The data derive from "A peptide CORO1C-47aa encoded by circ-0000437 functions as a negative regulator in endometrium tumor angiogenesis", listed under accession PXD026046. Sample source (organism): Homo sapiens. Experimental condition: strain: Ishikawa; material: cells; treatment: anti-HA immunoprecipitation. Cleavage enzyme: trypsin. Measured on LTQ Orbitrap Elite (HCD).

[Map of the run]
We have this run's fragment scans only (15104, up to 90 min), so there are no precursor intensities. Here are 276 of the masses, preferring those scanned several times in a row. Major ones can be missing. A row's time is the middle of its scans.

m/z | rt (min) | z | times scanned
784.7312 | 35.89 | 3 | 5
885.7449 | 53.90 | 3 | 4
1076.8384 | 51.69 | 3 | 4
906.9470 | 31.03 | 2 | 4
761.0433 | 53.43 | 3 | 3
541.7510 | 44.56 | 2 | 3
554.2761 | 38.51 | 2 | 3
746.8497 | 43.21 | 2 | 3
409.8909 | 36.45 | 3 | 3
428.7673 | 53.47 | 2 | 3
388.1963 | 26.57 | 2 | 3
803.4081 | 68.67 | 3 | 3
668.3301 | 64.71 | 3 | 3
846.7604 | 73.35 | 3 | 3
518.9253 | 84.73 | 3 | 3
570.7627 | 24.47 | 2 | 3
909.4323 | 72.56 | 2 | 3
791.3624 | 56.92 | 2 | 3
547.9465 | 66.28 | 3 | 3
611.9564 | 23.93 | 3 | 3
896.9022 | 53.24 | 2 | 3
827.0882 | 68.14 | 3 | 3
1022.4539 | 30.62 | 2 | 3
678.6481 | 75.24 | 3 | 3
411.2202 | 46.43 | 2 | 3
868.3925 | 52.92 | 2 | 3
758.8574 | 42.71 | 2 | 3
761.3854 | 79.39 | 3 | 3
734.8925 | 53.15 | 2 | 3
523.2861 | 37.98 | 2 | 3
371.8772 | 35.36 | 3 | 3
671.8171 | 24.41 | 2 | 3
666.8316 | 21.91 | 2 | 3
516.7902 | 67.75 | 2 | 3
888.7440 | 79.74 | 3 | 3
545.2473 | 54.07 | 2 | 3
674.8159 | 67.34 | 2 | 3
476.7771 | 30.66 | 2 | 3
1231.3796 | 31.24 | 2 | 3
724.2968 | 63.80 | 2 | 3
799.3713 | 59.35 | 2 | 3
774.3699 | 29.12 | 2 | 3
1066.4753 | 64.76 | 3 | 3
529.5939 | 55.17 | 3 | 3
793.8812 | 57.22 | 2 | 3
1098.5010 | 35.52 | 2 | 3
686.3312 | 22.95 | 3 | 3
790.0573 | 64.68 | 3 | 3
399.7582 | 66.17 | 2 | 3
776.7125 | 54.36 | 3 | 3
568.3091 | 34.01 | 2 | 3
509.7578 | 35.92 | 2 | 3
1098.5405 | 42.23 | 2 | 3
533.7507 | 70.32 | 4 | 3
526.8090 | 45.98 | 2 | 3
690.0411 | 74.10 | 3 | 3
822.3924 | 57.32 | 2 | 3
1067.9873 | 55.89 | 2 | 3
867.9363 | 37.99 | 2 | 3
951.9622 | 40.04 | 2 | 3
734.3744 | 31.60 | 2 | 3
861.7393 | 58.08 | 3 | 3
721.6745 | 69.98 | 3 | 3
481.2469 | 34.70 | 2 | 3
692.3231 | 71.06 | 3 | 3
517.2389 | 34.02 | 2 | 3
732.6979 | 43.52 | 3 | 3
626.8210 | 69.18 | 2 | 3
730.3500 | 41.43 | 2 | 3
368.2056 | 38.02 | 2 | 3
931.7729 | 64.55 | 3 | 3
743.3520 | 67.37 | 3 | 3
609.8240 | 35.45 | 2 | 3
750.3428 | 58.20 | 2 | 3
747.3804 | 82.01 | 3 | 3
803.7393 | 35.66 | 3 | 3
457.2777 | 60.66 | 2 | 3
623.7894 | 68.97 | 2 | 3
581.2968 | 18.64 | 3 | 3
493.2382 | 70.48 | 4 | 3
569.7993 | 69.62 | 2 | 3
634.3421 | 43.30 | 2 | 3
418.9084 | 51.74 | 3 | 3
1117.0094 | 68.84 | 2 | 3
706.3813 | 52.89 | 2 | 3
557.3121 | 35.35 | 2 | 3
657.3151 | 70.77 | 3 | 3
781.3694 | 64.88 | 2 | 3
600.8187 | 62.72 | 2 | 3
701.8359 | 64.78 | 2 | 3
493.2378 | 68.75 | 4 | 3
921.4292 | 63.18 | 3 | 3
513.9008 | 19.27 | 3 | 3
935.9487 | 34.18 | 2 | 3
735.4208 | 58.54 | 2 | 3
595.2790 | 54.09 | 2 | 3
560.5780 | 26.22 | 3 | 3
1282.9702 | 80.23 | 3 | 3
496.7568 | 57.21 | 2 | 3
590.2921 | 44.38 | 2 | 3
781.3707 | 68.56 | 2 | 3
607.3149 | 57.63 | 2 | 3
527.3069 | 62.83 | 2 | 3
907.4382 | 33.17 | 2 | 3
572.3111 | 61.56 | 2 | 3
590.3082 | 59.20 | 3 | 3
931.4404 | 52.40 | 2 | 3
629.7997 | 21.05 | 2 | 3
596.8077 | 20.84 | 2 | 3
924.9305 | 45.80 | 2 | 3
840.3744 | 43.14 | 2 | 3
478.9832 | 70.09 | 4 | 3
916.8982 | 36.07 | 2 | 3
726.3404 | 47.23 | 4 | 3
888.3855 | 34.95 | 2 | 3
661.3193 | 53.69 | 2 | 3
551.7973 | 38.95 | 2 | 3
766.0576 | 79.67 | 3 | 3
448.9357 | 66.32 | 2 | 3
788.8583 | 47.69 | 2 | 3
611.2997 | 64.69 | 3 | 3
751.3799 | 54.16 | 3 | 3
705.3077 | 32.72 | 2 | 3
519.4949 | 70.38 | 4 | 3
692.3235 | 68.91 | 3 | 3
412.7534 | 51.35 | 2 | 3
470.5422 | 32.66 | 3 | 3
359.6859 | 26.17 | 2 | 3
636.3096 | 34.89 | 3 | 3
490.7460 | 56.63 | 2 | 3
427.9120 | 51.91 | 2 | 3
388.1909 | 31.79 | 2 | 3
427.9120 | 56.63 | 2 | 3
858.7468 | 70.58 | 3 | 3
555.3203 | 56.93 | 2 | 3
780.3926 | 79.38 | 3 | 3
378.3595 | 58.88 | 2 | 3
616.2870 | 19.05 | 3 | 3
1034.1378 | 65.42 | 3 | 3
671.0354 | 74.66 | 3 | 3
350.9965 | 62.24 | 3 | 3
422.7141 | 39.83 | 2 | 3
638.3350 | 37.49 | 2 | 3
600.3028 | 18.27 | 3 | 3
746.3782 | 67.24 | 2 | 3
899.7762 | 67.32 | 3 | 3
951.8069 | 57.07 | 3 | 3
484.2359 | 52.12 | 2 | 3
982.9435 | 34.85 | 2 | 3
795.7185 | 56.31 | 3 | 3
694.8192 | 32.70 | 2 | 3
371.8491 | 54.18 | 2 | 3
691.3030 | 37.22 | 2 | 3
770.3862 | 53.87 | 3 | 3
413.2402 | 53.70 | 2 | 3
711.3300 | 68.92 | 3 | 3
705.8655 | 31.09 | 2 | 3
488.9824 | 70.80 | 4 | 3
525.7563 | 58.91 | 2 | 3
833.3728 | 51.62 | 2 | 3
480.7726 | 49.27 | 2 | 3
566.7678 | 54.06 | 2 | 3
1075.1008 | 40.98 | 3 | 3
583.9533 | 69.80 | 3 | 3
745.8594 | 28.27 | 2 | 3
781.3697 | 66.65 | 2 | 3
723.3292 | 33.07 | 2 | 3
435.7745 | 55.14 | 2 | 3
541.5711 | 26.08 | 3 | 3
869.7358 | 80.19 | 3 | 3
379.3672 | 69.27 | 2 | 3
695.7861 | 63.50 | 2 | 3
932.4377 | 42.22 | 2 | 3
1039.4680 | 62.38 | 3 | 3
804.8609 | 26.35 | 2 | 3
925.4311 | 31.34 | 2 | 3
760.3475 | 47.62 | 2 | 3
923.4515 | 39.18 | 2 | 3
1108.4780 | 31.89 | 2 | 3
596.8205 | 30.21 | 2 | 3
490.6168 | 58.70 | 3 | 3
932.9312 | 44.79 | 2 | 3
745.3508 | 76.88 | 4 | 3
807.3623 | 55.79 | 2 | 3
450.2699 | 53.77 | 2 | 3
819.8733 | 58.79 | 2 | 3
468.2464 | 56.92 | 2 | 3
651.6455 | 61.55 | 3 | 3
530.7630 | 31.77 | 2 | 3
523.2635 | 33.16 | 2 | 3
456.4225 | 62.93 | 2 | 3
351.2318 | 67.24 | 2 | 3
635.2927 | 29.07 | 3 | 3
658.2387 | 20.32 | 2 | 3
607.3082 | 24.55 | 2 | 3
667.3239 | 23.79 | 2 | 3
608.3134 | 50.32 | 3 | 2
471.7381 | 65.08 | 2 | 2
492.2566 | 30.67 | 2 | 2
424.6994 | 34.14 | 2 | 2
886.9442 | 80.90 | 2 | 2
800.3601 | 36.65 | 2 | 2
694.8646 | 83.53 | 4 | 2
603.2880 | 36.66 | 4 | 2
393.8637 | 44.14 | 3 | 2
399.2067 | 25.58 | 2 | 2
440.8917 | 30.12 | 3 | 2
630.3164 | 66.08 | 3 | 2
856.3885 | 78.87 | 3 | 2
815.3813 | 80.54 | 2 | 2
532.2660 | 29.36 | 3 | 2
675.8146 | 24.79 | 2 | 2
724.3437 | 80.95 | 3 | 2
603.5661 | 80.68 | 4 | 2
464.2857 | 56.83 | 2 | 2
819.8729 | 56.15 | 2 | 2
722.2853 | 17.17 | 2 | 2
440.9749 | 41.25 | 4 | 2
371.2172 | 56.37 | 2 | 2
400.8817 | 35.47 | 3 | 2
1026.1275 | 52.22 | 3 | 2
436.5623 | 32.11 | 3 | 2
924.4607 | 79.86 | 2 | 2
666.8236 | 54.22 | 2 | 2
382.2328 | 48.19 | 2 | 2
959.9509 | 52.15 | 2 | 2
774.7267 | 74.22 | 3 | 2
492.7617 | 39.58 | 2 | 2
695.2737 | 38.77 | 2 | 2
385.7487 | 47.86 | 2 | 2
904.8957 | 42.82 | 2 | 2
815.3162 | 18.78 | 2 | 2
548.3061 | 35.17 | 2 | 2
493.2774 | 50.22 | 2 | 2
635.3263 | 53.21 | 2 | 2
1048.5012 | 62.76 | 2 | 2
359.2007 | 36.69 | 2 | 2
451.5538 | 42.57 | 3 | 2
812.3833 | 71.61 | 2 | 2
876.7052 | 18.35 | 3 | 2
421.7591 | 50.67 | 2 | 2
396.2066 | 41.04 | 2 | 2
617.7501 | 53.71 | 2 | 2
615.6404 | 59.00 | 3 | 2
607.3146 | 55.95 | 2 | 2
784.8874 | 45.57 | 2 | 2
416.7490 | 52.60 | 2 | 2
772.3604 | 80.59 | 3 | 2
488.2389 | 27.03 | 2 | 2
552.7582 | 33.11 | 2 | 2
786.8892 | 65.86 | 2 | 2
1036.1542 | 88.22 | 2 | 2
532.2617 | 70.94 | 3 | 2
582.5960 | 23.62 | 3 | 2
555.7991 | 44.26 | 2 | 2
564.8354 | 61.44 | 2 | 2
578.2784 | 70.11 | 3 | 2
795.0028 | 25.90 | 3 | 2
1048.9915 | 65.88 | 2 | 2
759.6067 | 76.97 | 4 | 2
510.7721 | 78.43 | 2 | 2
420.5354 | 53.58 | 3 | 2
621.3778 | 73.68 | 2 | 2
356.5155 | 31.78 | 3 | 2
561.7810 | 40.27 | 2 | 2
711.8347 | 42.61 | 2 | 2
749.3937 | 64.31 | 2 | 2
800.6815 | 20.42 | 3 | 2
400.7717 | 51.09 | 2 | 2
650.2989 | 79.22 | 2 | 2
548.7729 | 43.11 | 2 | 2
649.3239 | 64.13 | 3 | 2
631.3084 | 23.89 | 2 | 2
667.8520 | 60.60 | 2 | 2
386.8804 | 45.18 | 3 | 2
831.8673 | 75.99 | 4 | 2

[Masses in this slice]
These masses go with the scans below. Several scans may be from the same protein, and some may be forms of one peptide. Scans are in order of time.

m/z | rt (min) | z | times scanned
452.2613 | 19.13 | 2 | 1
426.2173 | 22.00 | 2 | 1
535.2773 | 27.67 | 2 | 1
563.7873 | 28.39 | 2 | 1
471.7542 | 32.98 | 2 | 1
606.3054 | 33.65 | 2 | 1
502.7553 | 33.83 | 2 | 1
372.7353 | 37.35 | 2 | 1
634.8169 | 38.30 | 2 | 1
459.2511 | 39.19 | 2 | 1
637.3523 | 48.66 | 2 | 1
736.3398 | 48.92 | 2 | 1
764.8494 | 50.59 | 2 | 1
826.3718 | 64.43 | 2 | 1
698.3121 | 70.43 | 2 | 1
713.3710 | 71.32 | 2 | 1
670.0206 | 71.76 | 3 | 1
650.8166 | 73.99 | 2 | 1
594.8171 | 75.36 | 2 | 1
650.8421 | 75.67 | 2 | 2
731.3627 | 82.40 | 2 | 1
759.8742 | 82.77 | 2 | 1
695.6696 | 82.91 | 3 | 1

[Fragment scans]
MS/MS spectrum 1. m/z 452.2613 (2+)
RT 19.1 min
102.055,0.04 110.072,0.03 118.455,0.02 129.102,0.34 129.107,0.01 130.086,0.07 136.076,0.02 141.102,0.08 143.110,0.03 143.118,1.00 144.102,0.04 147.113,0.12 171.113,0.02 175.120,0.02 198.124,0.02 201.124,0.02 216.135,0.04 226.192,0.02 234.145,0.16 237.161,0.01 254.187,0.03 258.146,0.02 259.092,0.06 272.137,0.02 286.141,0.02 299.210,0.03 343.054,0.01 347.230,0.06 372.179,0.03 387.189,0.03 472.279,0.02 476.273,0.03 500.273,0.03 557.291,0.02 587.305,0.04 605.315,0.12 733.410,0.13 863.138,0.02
Peak labels: 147.113: y1, 234.145: y2, 347.230: y3, 476.273: y4, 605.315: y5, 733.410: y6, 171.113: b1, 299.210: b2, 557.291: b4, 129.102: y1-H2O, 130.086: y1-NH3, 216.135: y2-H2O, 587.305: y5-H2O, 143.118: a1, 201.124: internal-IS, 258.146: internal-KE, 259.092: internal-EE, 372.179: internal-EEI, 387.189: internal-KEE, 500.273: internal-KEEI, 102.055: immonium E
Candidate peptides:
* [Carbamidomethyl]-LKEEISK | good, 90%
Source protein: Stress-70 protein, mitochondrial (HSPA9, P38646)

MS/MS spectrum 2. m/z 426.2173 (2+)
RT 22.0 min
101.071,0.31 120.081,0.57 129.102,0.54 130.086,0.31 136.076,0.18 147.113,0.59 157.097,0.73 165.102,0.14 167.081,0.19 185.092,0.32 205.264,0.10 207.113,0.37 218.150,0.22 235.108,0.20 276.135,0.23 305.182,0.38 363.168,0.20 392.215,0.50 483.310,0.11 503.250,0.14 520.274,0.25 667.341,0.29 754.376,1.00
Peak labels: 147.113: y1, 218.150: y2, 305.182: y3, 392.215: y4, 520.274: y5, 667.341: y6, 754.376: y7, 185.092: b2, 129.102: y1-H2O, 130.086: y1-NH3, 503.250: y5-NH3, 167.081: b2-H2O, 157.097: a2, 207.113: internal-SF-CO, 235.108: internal-SF, 276.135: internal-FQ, 363.168: internal-SFQ, 101.071: immonium Q, 120.081: immonium F
Candidate peptides:
* PSFQSSAK | firm, 99%
Source protein: GAS2-like protein 3 (GAS2L3, Q86XJ1)

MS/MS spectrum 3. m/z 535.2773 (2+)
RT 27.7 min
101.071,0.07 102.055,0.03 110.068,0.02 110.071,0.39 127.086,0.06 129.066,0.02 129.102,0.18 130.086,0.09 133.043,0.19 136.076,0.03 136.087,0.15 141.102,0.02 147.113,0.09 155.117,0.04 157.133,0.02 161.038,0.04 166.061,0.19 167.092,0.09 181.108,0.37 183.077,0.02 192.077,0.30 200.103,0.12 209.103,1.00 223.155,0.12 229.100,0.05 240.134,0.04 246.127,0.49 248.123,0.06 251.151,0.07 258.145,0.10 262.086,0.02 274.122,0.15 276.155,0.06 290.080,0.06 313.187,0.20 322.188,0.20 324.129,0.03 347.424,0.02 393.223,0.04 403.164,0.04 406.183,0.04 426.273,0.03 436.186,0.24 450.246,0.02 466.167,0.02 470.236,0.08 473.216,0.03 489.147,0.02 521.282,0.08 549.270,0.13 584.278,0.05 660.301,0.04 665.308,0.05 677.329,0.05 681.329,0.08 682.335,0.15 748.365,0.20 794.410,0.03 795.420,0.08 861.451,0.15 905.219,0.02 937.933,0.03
Peak labels: 147.113: y1, 276.155: y2, 436.186: y3, 549.270: y4, 677.329: y5, 748.365: y6, 861.451: y7, 209.103: b2, 322.188: b3, 393.223: b4, 521.282: b5, 129.102: y1-H2O, 130.086: y1-NH3, 258.145: y2-H2O, 660.301: y5-NH3, 181.108: a2, 200.103: internal-AQ, 223.155: internal-HI-CO, 246.127: internal-LC[Carbamidomethyl]-CO, 251.151: internal-HI, 262.086: internal-C[Carbamidomethyl]E-CO, 274.122: internal-LC[Carbamidomethyl], 290.080: internal-C[Carbamidomethyl]E, 313.187: internal-IAQ, 403.164: internal-LC[Carbamidomethyl]E, 426.273: internal-IAQL, 450.246: internal-HIAQ, 473.216: internal-AQLC[Carbamidomethyl], 101.071: immonium Q, 102.055: immonium E, 110.071: immonium H, 133.043: immonium C(cam)
Candidate peptides:
* AHIAQLC[Carbamidomethyl]EK | firm, 99%
Source protein: Clathrin heavy chain 1 (CLTC, Q00610) (or a close relative)

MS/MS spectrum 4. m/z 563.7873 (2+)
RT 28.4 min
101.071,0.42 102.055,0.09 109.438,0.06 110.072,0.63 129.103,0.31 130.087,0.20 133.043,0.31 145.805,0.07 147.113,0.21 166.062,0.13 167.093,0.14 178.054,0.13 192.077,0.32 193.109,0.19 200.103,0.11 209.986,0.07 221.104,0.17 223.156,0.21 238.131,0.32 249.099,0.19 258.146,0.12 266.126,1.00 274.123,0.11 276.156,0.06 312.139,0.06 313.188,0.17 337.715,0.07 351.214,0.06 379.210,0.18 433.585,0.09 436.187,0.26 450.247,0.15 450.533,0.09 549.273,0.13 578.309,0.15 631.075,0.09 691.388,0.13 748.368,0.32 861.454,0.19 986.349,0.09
Relative to scan 3, the neutral mass is about 57.02 Da heavier. Recurring here: that scan's y1, y2, y3, y4, y6 and y7. Shifted by that mass: that scan's b2 to 266.126, b3 to 379.210, b4 to 450.247, b5 to 578.309.
Peak labels: 147.113: y1, 276.156: y2, 436.187: y3, 549.273: y4, 748.368: y6, 861.454: y7, 266.126: b2, 379.210: b3, 450.247: b4, 578.309: b5, 691.388: b6, 129.103: y1-H2O, 130.087: y1-NH3, 258.146: y2-H2O, 101.071: a1, 238.131: a2, 351.214: a3, 200.103: internal-AQ, 274.123: internal-LC[Carbamidomethyl], 313.188: internal-IAQ, 102.055: immonium E, 110.072: immonium H, 133.043: immonium C(cam)
Candidate peptides:
* [Carbamidomethyl]-AHIAQLC[Carbamidomethyl]EK | tentative, 60%
* AH[Carbamidomethyl]IAQLC[Carbamidomethyl]EK | speculative, 15%
Localization is not certain.
Source protein: Clathrin heavy chain 1 (CLTC, Q00610) (or a close relative), if the peptide is right

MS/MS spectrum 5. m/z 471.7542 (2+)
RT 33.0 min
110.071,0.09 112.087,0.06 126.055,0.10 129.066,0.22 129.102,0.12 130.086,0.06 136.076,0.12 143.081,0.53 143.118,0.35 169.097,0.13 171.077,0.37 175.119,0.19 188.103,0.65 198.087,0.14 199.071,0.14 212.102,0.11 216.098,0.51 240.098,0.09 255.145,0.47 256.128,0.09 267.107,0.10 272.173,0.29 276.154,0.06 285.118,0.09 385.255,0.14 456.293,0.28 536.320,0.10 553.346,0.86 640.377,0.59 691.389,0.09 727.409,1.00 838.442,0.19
Peak labels: 175.119: y1, 272.173: y2, 385.255: y3, 456.293: y4, 553.346: y5, 640.377: y6, 727.409: y7, 216.098: b2, 255.145: y2-NH3, 536.320: y5-NH3, 198.087: b2-H2O, 199.071: b2-NH3, 285.118: b3-H2O, 188.103: a2, 169.097: internal-PA, 256.128: internal-SPA, 112.087: immonium R-NH3
Candidate peptides:
* NTSSPALPR | firm, 99%
Source protein: GAS2-like protein 3 (GAS2L3, Q86XJ1)

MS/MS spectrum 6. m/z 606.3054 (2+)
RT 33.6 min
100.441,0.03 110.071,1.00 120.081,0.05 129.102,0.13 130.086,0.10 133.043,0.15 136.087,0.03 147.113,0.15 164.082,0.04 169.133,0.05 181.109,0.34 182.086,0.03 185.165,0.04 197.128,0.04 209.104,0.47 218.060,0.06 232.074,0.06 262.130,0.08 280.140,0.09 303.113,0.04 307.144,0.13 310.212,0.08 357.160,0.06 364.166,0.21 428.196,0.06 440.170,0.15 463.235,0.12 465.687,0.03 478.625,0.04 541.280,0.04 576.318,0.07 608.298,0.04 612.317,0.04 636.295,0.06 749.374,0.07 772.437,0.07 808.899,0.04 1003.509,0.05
Peak labels: 147.113: y1, 307.144: y2, 364.166: y3, 463.235: y4, 576.318: y5, 772.437: y7, 1003.509: y9, 209.104: b2, 280.140: b3, 440.170: b4, 636.295: b6, 749.374: b7, 129.102: y1-H2O, 130.086: y1-NH3, 262.130: b3-H2O, 181.109: a2, 608.298: a6, 169.133: internal-PV-CO, 197.128: internal-PV, 218.060: internal-GC[Carbamidomethyl], 232.074: internal-AC[Carbamidomethyl], 303.113: internal-AAC[Carbamidomethyl], 310.212: internal-PVL, 357.160: internal-C[Carbamidomethyl]PV, 428.196: internal-AC[Carbamidomethyl]PV, 110.071: immonium H, 133.043: immonium C(cam)
Candidate peptides:
* HAAC[Carbamidomethyl]PVLVGC[Carbamidomethyl]K | firm, 99%
Source protein: Prolyl 4-hydroxylase subunit alpha-2 (P4HA2, O15460)

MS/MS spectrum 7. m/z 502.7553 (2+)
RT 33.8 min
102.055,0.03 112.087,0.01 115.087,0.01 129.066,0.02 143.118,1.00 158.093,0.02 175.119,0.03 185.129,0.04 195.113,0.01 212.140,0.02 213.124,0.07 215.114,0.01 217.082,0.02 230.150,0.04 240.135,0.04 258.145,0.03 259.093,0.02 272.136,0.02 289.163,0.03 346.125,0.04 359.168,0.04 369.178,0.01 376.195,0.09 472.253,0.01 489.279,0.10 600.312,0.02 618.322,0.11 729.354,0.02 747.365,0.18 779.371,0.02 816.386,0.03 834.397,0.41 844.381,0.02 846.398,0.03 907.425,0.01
Peak labels: 175.119: y1, 289.163: y3, 376.195: y4, 489.279: y5, 618.322: y6, 747.365: y7, 834.397: y8, 258.145: b2, 158.093: y1-NH3, 215.114: y2-NH3, 272.136: y3-NH3, 359.168: y4-NH3, 472.253: y5-NH3, 600.312: y6-H2O, 729.354: y7-H2O, 816.386: y8-H2O, 240.135: b2-H2O, 369.178: b3-H2O, 143.118: a1, 230.150: a2, 217.082: internal-SE, 259.093: internal-EE, 346.125: internal-SEE, 102.055: immonium E, 112.087: immonium R-NH3
Candidate peptides:
* [Carbamidomethyl]-LSEELSGGR | good, 85%
Source protein: Actin-related protein 3 (ACTR3, P61158) (or a close relative)

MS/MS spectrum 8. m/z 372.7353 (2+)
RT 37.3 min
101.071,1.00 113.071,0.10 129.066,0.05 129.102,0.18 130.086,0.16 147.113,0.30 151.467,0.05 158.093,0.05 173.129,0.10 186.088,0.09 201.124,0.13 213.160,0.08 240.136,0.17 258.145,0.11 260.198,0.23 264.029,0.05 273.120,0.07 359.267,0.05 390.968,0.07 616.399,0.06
Peak labels: 147.113: y1, 260.198: y2, 359.267: y3, 616.399: y6, 129.066: b1, 186.088: b2, 273.120: b3, 129.102: y1-H2O, 130.086: y1-NH3, 101.071: a1, 158.093: a2, 173.129: internal-SI-CO, 201.124: internal-SI, 213.160: internal-IV, 240.136: internal-GSI-H2O, 258.145: internal-GSI
Candidate peptides:
* [Carbamidomethyl]-AGSIVLK | good, 85%
Source protein: Actin-related protein 2/3 complex subunit 5 (ARPC5, O15511)

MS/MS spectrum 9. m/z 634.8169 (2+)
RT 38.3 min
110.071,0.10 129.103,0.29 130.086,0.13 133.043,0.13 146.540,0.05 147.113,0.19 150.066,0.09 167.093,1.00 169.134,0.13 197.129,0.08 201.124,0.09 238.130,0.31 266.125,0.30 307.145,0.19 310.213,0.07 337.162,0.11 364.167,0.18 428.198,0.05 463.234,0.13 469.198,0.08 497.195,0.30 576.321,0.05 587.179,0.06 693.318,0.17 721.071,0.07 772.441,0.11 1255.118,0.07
Compared with scan 6, the neutral mass is about 57.02 Da heavier. Recurring here: scan 6's y1, y2, y3, y4, y5 and y7. Moved by the same mass: that scan's b2 to 266.125, b3 to 337.162, b4 to 497.195, b6 to 693.318.
Peak labels: 147.113: y1, 307.145: y2, 364.167: y3, 463.234: y4, 576.321: y5, 772.441: y7, 266.125: b2, 337.162: b3, 497.195: b4, 693.318: b6, 129.103: y1-H2O, 130.086: y1-NH3, 167.093: a1, 238.130: a2, 469.198: a4, 169.134: internal-PV-CO, 197.129: internal-PV, 310.213: internal-PVL, 428.198: internal-AC[Carbamidomethyl]PV, 110.071: immonium H, 133.043: immonium C(cam)
Candidate peptides:
* [Carbamidomethyl]-HAAC[Carbamidomethyl]PVLVGC[Carbamidomethyl]K | tentative, 60%
* H[Carbamidomethyl]AAC[Carbamidomethyl]PVLVGC[Carbamidomethyl]K | speculative, 10%
Localization is not certain.
Source protein: Prolyl 4-hydroxylase subunit alpha-2 (P4HA2, O15460), if the peptide is right

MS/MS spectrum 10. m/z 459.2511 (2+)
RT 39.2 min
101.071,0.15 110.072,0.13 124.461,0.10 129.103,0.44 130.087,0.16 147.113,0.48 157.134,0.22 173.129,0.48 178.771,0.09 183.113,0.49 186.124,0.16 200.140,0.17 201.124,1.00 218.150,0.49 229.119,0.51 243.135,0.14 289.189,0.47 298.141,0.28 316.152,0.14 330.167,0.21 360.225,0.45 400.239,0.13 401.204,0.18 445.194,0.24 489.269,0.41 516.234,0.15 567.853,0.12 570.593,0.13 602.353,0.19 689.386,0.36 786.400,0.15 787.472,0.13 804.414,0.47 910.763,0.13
Peak labels: 147.113: y1, 218.150: y2, 289.189: y3, 360.225: y4, 489.269: y5, 602.353: y6, 689.386: y7, 804.414: y8, 229.119: b2, 316.152: b3, 129.103: y1-H2O, 130.087: y1-NH3, 200.140: y2-H2O, 786.400: y8-H2O, 298.141: b3-H2O, 201.124: a2, 243.135: internal-LE, 330.167: internal-SLE, 401.204: internal-SLEA, 445.194: internal-DSLE
Candidate peptides:
* LDSLEAAAK | firm, 99%
Source protein: Myosin light chain kinase, smooth muscle (MYLK, Q15746)

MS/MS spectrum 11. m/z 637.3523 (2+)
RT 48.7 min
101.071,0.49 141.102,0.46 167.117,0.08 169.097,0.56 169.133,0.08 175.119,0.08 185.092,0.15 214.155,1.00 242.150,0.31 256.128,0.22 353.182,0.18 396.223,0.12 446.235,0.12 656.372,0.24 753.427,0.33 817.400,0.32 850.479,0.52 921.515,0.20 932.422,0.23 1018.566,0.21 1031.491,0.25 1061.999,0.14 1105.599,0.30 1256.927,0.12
Peak labels: 175.119: y1, 446.235: y4, 656.372: y6, 753.427: y7, 850.479: y8, 921.515: y9, 1018.566: y10, 1105.599: y11, 169.097: b2, 256.128: b3, 353.182: b4, 141.102: a2, 185.092: internal-PS
Candidate peptides:
* APSPAPPPLPSSR | firm, 99%
Source protein: BAR/IMD domain-containing adapter protein 2-like 2 (BAIAP2L2, Q6UXY1)

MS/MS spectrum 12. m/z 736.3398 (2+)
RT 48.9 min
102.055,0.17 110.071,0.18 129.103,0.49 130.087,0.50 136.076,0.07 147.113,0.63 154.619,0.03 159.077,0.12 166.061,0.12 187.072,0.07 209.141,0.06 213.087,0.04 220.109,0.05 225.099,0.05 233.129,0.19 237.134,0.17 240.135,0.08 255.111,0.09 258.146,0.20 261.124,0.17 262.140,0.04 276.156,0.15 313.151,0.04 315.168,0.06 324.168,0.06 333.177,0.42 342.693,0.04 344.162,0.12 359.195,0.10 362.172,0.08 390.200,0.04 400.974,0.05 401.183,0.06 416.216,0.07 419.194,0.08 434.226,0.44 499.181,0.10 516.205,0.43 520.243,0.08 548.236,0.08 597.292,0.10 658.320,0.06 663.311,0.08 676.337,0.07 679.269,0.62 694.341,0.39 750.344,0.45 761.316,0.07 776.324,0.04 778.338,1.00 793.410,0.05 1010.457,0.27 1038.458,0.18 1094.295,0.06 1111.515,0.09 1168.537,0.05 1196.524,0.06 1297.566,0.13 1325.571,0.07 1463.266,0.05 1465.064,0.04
Peak labels: 147.113: y1, 276.156: y2, 333.177: y3, 434.226: y4, 597.292: y5, 694.341: y6, 793.410: y7, 401.183: b3, 516.205: b4, 679.269: b5, 778.338: b6, 1038.458: b8, 1196.524: b10, 1325.571: b11, 129.103: y1-H2O, 130.087: y1-NH3, 258.146: y2-H2O, 315.168: y3-H2O, 416.216: y4-H2O, 676.337: y6-H2O, 255.111: b2-NH3, 499.181: b4-NH3, 761.316: b6-NH3, 750.344: a6, 1010.457: a8, 1297.566: a11, 159.077: internal-TG, 187.072: internal-GE, 233.129: internal-PY-CO, 261.124: internal-PY, 344.162: internal-PYT-H2O, 362.172: internal-PYT, 419.194: internal-PYTG, 548.236: internal-PYTGE, 102.055: immonium E, 136.076: immonium Y
Candidate peptides:
* DREDYVPYTGEK | firm, 99%
Source protein: Tropomodulin-3 (TMOD3, Q9NYL9)

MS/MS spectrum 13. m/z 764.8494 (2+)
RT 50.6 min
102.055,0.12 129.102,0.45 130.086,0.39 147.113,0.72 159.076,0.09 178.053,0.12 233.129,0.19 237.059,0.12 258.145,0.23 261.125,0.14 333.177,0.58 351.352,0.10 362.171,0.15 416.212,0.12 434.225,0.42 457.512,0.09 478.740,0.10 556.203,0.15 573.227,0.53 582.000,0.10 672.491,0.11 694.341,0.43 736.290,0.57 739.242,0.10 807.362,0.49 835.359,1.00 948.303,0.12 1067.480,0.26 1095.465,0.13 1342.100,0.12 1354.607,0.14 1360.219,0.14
Relative to scan 12, the neutral mass is about 57.02 Da heavier. Shared peaks include scan 12's y1, y3, y4 and y6. Moved by the same mass: that scan's b4 to 573.227, b5 to 736.290, b6 to 835.359, b8 to 1095.465.
Peak labels: 147.113: y1, 333.177: y3, 434.225: y4, 694.341: y6, 478.740: y8 2+, 573.227: b4, 736.290: b5, 835.359: b6, 1095.465: b8, 129.102: y1-H2O, 130.086: y1-NH3, 258.145: y2-H2O, 416.212: y4-H2O, 556.203: b4-NH3, 807.362: a6, 1067.480: a8, 159.076: internal-TG, 233.129: internal-PY-CO, 261.125: internal-PY, 362.171: internal-PYT, 102.055: immonium E
Candidate peptides:
* [Carbamidomethyl]-DREDYVPYTGEK | tentative, 60%
* D[Carbamidomethyl]REDYVPYTGEK | speculative, 5%
Localization is not certain.
Source protein: Tropomodulin-3 (TMOD3, Q9NYL9), if the peptide is right

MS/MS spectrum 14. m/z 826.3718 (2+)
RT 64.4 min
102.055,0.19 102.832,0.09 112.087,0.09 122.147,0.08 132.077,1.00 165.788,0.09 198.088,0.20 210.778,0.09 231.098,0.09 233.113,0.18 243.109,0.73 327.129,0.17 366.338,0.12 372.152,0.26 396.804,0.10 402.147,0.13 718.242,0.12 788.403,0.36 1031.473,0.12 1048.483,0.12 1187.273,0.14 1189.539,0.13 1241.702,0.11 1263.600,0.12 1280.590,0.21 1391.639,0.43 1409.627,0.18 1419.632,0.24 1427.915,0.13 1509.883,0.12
Peak labels: 233.113: y2, 1280.590: y11, 1409.627: y12, 243.109: b2, 372.152: b3, 788.403: b6, 1189.539: b10, 1419.632: b12, 1391.639: a12, 231.098: internal-TE, 102.055: immonium E, 112.087: immonium R-NH3
Candidate peptides:
* [Carbamidomethyl]-GQEFLRPC[Carbamidomethyl]GSTEVD | speculative, 35%
Source protein: Prolyl 4-hydroxylase subunit alpha-2 (P4HA2, O15460), if the peptide is right

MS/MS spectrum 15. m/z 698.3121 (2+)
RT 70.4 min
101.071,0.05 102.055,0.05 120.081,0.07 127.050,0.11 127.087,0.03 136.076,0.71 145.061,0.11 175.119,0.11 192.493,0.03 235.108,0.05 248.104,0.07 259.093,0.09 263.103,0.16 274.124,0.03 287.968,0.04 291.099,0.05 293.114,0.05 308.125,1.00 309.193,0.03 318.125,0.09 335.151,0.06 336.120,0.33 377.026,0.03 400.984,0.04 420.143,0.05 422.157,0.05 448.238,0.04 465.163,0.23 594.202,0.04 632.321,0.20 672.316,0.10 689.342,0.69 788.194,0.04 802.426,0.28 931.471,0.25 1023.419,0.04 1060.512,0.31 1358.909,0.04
Peak labels: 175.119: y1, 335.151: y2, 448.238: y3, 632.321: y5, 689.342: y6, 802.426: y7, 931.471: y8, 1060.512: y9, 336.120: b2, 465.163: b3, 594.202: b4, 318.125: y2-NH3, 672.316: y6-NH3, 145.061: a1, 308.125: a2, 259.093: internal-EE, 274.124: internal-IC[Carbamidomethyl], 293.114: internal-YE, 422.157: internal-YEE, 102.055: immonium E, 136.076: immonium Y
Candidate peptides:
* [Carbamidomethyl]-DYEEIGPSIC[Carbamidomethyl]R | fair, 65%
* D[Carbamidomethyl]YEEIGPSIC[Carbamidomethyl]R | speculative, 5%
Localization is not certain.
Source protein: Actin-related protein 3 (ACTR3, P61158), if the peptide is right

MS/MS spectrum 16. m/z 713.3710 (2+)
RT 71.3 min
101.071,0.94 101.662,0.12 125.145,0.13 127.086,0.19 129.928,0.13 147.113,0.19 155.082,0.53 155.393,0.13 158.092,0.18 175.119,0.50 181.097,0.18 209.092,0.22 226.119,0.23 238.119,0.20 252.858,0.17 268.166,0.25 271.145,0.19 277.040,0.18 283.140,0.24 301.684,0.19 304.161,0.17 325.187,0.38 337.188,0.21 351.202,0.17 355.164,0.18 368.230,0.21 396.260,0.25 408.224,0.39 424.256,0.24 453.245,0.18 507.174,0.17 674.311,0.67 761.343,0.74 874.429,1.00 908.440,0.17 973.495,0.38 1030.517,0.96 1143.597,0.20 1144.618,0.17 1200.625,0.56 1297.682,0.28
Peak labels: 175.119: y1, 304.161: y2, 674.311: y6, 761.343: y7, 874.429: y8, 973.495: y9, 1030.517: y10, 1143.597: y11, 1200.625: y12, 1297.682: y13, 226.119: b2, 283.140: b3, 453.245: b5, 158.092: y1-NH3, 101.071: a1, 127.086: internal-PG-CO, 155.082: internal-PG, 268.166: internal-PGL, 325.187: internal-PGLG, 424.256: internal-PGLGV
Candidate peptides:
* [Carbamidomethyl]-APGLGVLSPSGEER | fair, 65%
Source protein: Myosin light chain kinase, smooth muscle (MYLK, Q15746), if the peptide is right

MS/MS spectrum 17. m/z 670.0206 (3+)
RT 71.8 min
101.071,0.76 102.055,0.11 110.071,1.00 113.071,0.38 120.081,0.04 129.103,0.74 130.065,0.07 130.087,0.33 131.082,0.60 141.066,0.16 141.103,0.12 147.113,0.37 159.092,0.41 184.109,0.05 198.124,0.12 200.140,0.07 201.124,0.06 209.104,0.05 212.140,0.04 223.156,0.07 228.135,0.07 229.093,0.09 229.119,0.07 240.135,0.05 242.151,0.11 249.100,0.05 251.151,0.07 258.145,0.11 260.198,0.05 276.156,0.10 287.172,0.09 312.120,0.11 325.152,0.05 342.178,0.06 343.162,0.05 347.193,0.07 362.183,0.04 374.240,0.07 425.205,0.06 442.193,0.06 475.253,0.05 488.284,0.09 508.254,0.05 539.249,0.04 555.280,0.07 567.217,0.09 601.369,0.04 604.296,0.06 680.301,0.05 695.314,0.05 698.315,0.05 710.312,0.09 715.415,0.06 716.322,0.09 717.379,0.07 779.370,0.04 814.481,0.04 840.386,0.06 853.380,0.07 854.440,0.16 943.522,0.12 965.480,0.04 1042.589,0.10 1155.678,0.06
Peak labels: 147.113: y1, 260.198: y2, 374.240: y3, 488.284: y4, 601.369: y5, 715.415: y6, 814.481: y7, 943.522: y8, 1042.589: y9, 1155.678: y10, 287.172: b2, 716.322: b6, 853.380: b7, 129.103: y1-H2O, 130.087: y1-NH3, 698.315: b6-H2O, 131.082: a1, 325.152: internal-EVN-H2O, 342.178: internal-NLN, 343.162: internal-EVN, 102.055: immonium E, 110.071: immonium H
Candidate peptides:
* [Carbamidomethyl]-TKENDAHLVEVNLNNIK | fair, 70%
Source protein: Tropomodulin-3 (TMOD3, Q9NYL9), if the peptide is right

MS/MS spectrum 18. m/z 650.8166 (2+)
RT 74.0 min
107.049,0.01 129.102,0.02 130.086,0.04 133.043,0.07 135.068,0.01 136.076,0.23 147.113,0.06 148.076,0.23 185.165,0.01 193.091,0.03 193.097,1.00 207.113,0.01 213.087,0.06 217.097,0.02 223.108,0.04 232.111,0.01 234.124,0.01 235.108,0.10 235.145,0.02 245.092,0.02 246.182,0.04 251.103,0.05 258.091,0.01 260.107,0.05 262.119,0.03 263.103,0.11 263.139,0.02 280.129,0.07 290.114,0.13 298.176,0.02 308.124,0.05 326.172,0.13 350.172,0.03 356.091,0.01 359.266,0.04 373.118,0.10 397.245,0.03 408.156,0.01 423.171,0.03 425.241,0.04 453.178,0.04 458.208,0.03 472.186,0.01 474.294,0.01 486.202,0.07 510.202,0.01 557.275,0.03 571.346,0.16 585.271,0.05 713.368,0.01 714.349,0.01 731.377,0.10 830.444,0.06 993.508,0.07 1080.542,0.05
Peak labels: 147.113: y1, 246.182: y2, 359.266: y3, 474.294: y4, 571.346: y5, 731.377: y6, 830.444: y7, 993.508: y8, 1080.542: y9, 308.124: b2, 129.102: y1-H2O, 130.086: y1-NH3, 713.368: y6-H2O, 714.349: y6-NH3, 290.114: b2-H2O, 453.178: b3-H2O, 193.097: a1, 280.129: a2, 213.087: internal-PD, 223.108: internal-SY-CO, 232.111: internal-VC[Carbamidomethyl]-CO, 235.145: internal-YV-CO, 251.103: internal-SY, 258.091: internal-C[Carbamidomethyl]P, 260.107: internal-VC[Carbamidomethyl], 263.139: internal-YV, 326.172: internal-PDL, 350.172: internal-SYV, 373.118: internal-C[Carbamidomethyl]PD, 423.171: internal-YVC[Carbamidomethyl], 425.241: internal-PDLV, 472.186: internal-VC[Carbamidomethyl]PD, 486.202: internal-C[Carbamidomethyl]PDL, 510.202: internal-SYVC[Carbamidomethyl], 133.043: immonium C(cam), 136.076: immonium Y
Candidate peptides:
* [Carbamidomethyl]-YSYVC[Carbamidomethyl]PDLVK | good, 90%
Source protein: Actin-related protein 3 (ACTR3, P61158)

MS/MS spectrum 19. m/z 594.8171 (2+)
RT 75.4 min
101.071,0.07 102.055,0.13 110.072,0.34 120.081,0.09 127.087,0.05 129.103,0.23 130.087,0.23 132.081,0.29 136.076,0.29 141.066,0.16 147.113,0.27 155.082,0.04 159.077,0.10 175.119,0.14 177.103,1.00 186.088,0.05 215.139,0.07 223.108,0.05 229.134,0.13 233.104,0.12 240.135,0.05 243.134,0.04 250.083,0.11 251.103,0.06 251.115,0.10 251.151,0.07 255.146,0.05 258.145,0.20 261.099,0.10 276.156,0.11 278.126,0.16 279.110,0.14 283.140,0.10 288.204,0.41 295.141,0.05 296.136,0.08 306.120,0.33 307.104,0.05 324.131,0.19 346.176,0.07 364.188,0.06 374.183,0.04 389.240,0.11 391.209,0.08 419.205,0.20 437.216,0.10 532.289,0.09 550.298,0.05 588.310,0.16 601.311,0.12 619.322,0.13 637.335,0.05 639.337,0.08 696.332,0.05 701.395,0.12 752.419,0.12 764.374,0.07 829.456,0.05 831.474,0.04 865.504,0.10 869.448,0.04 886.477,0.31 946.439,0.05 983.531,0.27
Peak labels: 147.113: y1, 276.156: y2, 389.240: y3, 639.337: y5, 752.419: y6, 865.504: y7, 324.131: b2, 437.216: b3, 550.298: b4, 637.335: b5, 129.103: y1-H2O, 130.087: y1-NH3, 258.145: y2-H2O, 306.120: b2-H2O, 419.205: b3-H2O, 532.289: b4-H2O, 619.322: b5-H2O, 159.077: a1, 296.136: a2, 346.176: internal-LSY-H2O, 364.188: internal-LSY, 102.055: immonium E, 110.072: immonium H, 136.076: immonium Y
Candidate peptides:
* [Carbamidomethyl]-EHLLSYLEK | tentative, 40%
* EH[Carbamidomethyl]LLSYLEK | speculative, 25%
* E[Carbamidomethyl]HLLSYLEK | speculative, 10%
Localization is not certain.
Source protein: Tropomodulin-3 (TMOD3, Q9NYL9), if the peptide is right

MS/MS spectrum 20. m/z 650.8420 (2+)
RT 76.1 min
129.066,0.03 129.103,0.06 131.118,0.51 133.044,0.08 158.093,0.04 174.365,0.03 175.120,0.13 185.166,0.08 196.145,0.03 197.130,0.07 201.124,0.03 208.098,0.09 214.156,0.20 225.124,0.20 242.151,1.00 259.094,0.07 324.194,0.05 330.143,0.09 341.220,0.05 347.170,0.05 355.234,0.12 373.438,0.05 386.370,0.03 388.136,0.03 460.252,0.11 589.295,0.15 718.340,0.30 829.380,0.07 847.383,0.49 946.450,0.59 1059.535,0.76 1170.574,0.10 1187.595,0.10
Peak labels: 175.120: y1, 347.170: y2, 460.252: y3, 589.295: y4, 718.340: y5, 847.383: y6, 946.450: y7, 1059.535: y8, 1187.595: y9, 242.151: b2, 355.234: b3, 158.093: y1-NH3, 330.143: y2-NH3, 1170.574: y9-NH3, 225.124: b2-NH3, 214.156: a2, 259.094: internal-EE, 341.220: internal-QLV, 388.136: internal-EEE
Candidate peptides:
* IQLVEEELD[Carbamidomethyl]R | good, 90%
Source protein: Tropomyosin alpha-4 chain (TPM4, P67936) (or a close relative)

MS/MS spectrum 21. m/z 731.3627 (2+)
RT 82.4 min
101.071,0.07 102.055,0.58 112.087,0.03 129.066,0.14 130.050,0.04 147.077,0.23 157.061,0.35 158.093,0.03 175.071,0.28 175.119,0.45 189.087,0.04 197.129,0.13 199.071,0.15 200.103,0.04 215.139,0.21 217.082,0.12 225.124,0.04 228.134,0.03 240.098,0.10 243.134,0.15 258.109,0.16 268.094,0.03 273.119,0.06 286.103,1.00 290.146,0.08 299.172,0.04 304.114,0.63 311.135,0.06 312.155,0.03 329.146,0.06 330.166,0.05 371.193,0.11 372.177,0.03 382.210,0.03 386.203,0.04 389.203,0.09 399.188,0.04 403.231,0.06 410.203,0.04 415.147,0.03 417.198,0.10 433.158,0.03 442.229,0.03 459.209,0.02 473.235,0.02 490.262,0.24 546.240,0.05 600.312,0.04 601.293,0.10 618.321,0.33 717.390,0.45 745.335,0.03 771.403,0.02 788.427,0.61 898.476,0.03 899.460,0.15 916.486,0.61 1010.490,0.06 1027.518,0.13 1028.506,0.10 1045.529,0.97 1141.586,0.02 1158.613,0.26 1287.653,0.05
Peak labels: 175.119: y1, 290.146: y2, 403.231: y3, 490.262: y4, 618.321: y5, 717.390: y6, 788.427: y7, 916.486: y8, 1045.529: y9, 1158.613: y10, 1287.653: y11, 175.071: b2, 304.114: b3, 417.198: b4, 546.240: b5, 745.335: b7, 158.093: y1-NH3, 273.119: y2-NH3, 386.203: y3-NH3, 473.235: y4-NH3, 600.312: y5-H2O, 601.293: y5-NH3, 771.403: y7-NH3, 898.476: y8-H2O, 899.460: y8-NH3, 1027.518: y9-H2O, 1028.506: y9-NH3, 1141.586: y10-NH3, 157.061: b2-H2O, 286.103: b3-H2O, 399.188: b4-H2O, 147.077: a2, 389.203: a4, 189.087: internal-SE-CO, 199.071: internal-SE-H2O, 200.103: internal-QA, 215.139: internal-EI-CO, 217.082: internal-SE, 225.124: internal-EI-H2O, 228.134: internal-VQ, 240.098: internal-EQ-H2O, 243.134: internal-EI, 258.109: internal-EQ, 299.172: internal-QAV, 311.135: internal-EQA-H2O, 312.155: internal-SEI-H2O, 329.146: internal-EQA, 330.166: internal-SEI, 371.193: internal-IEQ, 372.177: internal-EIE, 442.229: internal-IEQA, 459.209: internal-SEIE, 101.071: immonium Q, 102.055: immonium E, 112.087: immonium R-NH3
Candidate peptides:
* SSEIEQAVQSLDR | firm, 99%
Source protein: Actin-related protein 2/3 complex subunit 5-like protein (ARPC5L, Q9BPX5)

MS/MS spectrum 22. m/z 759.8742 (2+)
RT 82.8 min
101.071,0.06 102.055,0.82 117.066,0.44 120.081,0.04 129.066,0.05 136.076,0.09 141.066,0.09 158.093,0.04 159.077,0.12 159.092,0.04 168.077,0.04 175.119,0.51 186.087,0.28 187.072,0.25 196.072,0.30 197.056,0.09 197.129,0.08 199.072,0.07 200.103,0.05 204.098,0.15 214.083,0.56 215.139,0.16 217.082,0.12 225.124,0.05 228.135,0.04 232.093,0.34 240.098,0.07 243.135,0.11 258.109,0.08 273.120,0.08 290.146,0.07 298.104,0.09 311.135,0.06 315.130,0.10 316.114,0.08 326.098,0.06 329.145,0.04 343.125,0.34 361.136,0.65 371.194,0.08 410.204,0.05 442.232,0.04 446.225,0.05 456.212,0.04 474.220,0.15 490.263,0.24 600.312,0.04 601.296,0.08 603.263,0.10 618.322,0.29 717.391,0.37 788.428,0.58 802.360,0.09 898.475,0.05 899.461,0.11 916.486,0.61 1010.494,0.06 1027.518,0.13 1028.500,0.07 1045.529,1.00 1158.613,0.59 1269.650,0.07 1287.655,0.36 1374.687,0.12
Relative to scan 21, this peptide measures about 57.02 Da heavier. Shared peaks include scan 21's y4, y5, y6, y7, y8, y9, y10 and y11. Moved by the same mass: scan 21's b2 to 232.093, b3 to 361.136, b4 to 474.220, b5 to 603.263, b7 to 802.360.
Peak labels: 175.119: y1, 290.146: y2, 490.263: y4, 618.322: y5, 717.391: y6, 788.428: y7, 916.486: y8, 1045.529: y9, 1158.613: y10, 1287.655: y11, 1374.687: y12, 232.093: b2, 361.136: b3, 474.220: b4, 603.263: b5, 802.360: b7, 158.093: y1-NH3, 273.120: y2-NH3, 600.312: y5-H2O, 601.296: y5-NH3, 898.475: y8-H2O, 899.461: y8-NH3, 1027.518: y9-H2O, 1028.500: y9-NH3, 1269.650: y11-H2O, 214.083: b2-H2O, 343.125: b3-H2O, 456.212: b4-H2O, 117.066: a1, 204.098: a2, 446.225: a4, 199.072: internal-SE-H2O, 200.103: internal-QA, 215.139: internal-EI-CO, 217.082: internal-SE, 225.124: internal-EI-H2O, 228.135: internal-VQ, 240.098: internal-EQ-H2O, 243.135: internal-EI, 258.109: internal-EQ, 311.135: internal-EQA-H2O, 329.145: internal-EQA, 371.194: internal-IEQ, 442.232: internal-IEQA, 101.071: immonium Q, 102.055: immonium E
Candidate peptides:
* [Carbamidomethyl]-SSEIEQAVQSLDR | good, 85%
Source protein: Actin-related protein 2/3 complex subunit 5-like protein (ARPC5L, Q9BPX5)

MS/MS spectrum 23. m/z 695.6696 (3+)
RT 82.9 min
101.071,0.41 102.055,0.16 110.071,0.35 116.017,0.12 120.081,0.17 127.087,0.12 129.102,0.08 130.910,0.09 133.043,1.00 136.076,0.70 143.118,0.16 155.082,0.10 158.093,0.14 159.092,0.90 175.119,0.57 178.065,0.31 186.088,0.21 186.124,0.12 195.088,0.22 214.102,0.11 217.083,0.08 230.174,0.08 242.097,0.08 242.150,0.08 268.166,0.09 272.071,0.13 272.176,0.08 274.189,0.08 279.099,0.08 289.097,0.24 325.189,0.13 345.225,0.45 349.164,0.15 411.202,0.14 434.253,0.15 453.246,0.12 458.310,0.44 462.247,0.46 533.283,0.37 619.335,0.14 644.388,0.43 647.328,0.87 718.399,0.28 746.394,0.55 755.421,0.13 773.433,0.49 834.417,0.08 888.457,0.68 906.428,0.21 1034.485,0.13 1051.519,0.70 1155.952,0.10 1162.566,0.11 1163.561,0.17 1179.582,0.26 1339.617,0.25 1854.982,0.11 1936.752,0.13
Peak labels: 175.119: y1, 274.189: y2, 345.225: y3, 458.310: y4, 644.388: y5, 773.433: y6, 888.457: y7, 1051.519: y8, 1179.582: y9, 1339.617: y10, 195.088: b2, 349.164: b4, 462.247: b5, 533.283: b6, 647.328: b7, 746.394: b8, 906.428: b9, 1034.485: b10, 158.093: y1-NH3, 755.421: y6-H2O, 1162.566: y9-NH3, 434.253: a5, 619.335: a7, 718.399: a8, 127.087: internal-GP-CO, 155.082: internal-GP, 186.088: internal-AN, 242.150: internal-GLA, 268.166: internal-PGL, 279.099: internal-YD, 289.097: internal-C[Carbamidomethyl]Q, 325.189: internal-GPGL, 453.246: internal-PGLAN, 101.071: immonium Q, 102.055: immonium E, 110.071: immonium H, 133.043: immonium C(cam), 136.076: immonium Y, 159.092: immonium W
Candidate peptides:
* HGPGLANVC[Carbamidomethyl]QYDEWIAVR | firm, 99%
Source protein: GAS2-like protein 3 (GAS2L3, Q86XJ1)

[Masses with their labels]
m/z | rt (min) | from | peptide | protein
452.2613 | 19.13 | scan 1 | [Carbamidomethyl]-LKEEISK | HSPA9
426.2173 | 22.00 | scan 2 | PSFQSSAK | GAS2L3
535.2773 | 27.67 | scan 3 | AHIAQLC[Carbamidomethyl]EK | CLTC (or a close relative)
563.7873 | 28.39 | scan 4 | [Carbamidomethyl]-AHIAQLC[Carbamidomethyl]EK (uncertain) | CLTC (or a close relative), if the peptide is right
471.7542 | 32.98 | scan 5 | NTSSPALPR | GAS2L3
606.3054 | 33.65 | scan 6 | HAAC[Carbamidomethyl]PVLVGC[Carbamidomethyl]K | P4HA2
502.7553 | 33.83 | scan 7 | [Carbamidomethyl]-LSEELSGGR | ACTR3 (or a close relative)
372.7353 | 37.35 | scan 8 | [Carbamidomethyl]-AGSIVLK | ARPC5
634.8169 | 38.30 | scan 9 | [Carbamidomethyl]-HAAC[Carbamidomethyl]PVLVGC[Carbamidomethyl]K (uncertain) | P4HA2, if the peptide is right
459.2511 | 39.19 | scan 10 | LDSLEAAAK | MYLK
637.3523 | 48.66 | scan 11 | APSPAPPPLPSSR | BAIAP2L2
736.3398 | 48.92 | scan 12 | DREDYVPYTGEK | TMOD3
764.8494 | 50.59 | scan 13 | [Carbamidomethyl]-DREDYVPYTGEK (uncertain) | TMOD3, if the peptide is right
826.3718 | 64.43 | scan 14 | [Carbamidomethyl]-GQEFLRPC[Carbamidomethyl]GSTEVD (only a guess) | P4HA2, if the peptide is right
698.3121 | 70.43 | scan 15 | [Carbamidomethyl]-DYEEIGPSIC[Carbamidomethyl]R (uncertain) | ACTR3, if the peptide is right
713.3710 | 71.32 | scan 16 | [Carbamidomethyl]-APGLGVLSPSGEER (uncertain) | MYLK, if the peptide is right
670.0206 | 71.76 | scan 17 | [Carbamidomethyl]-TKENDAHLVEVNLNNIK (uncertain) | TMOD3, if the peptide is right
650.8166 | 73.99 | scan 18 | [Carbamidomethyl]-YSYVC[Carbamidomethyl]PDLVK | ACTR3
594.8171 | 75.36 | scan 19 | [Carbamidomethyl]-EHLLSYLEK (only a guess) | TMOD3, if the peptide is right
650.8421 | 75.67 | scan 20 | IQLVEEELD[Carbamidomethyl]R | TPM4 (or a close relative)
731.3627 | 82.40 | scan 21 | SSEIEQAVQSLDR | ARPC5L
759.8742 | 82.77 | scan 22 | [Carbamidomethyl]-SSEIEQAVQSLDR | ARPC5L
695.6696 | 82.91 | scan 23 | HGPGLANVC[Carbamidomethyl]QYDEWIAVR | GAS2L3

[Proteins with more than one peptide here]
- Scans 2, 5 and 23: 3 peptides of GAS2-like protein 3 (GAS2L3, Q86XJ1). These scans cover residues 25-42, 415-423 and 513-520 of its 694 residues.
- Scans 7 and 18: 2 peptides of Actin-related protein 3 (ACTR3, P61158). These scans cover residues 231-240 and 349-357 of its 418 residues. 1 of the peptides could also come from a close relative. Scan 15 may belong here too.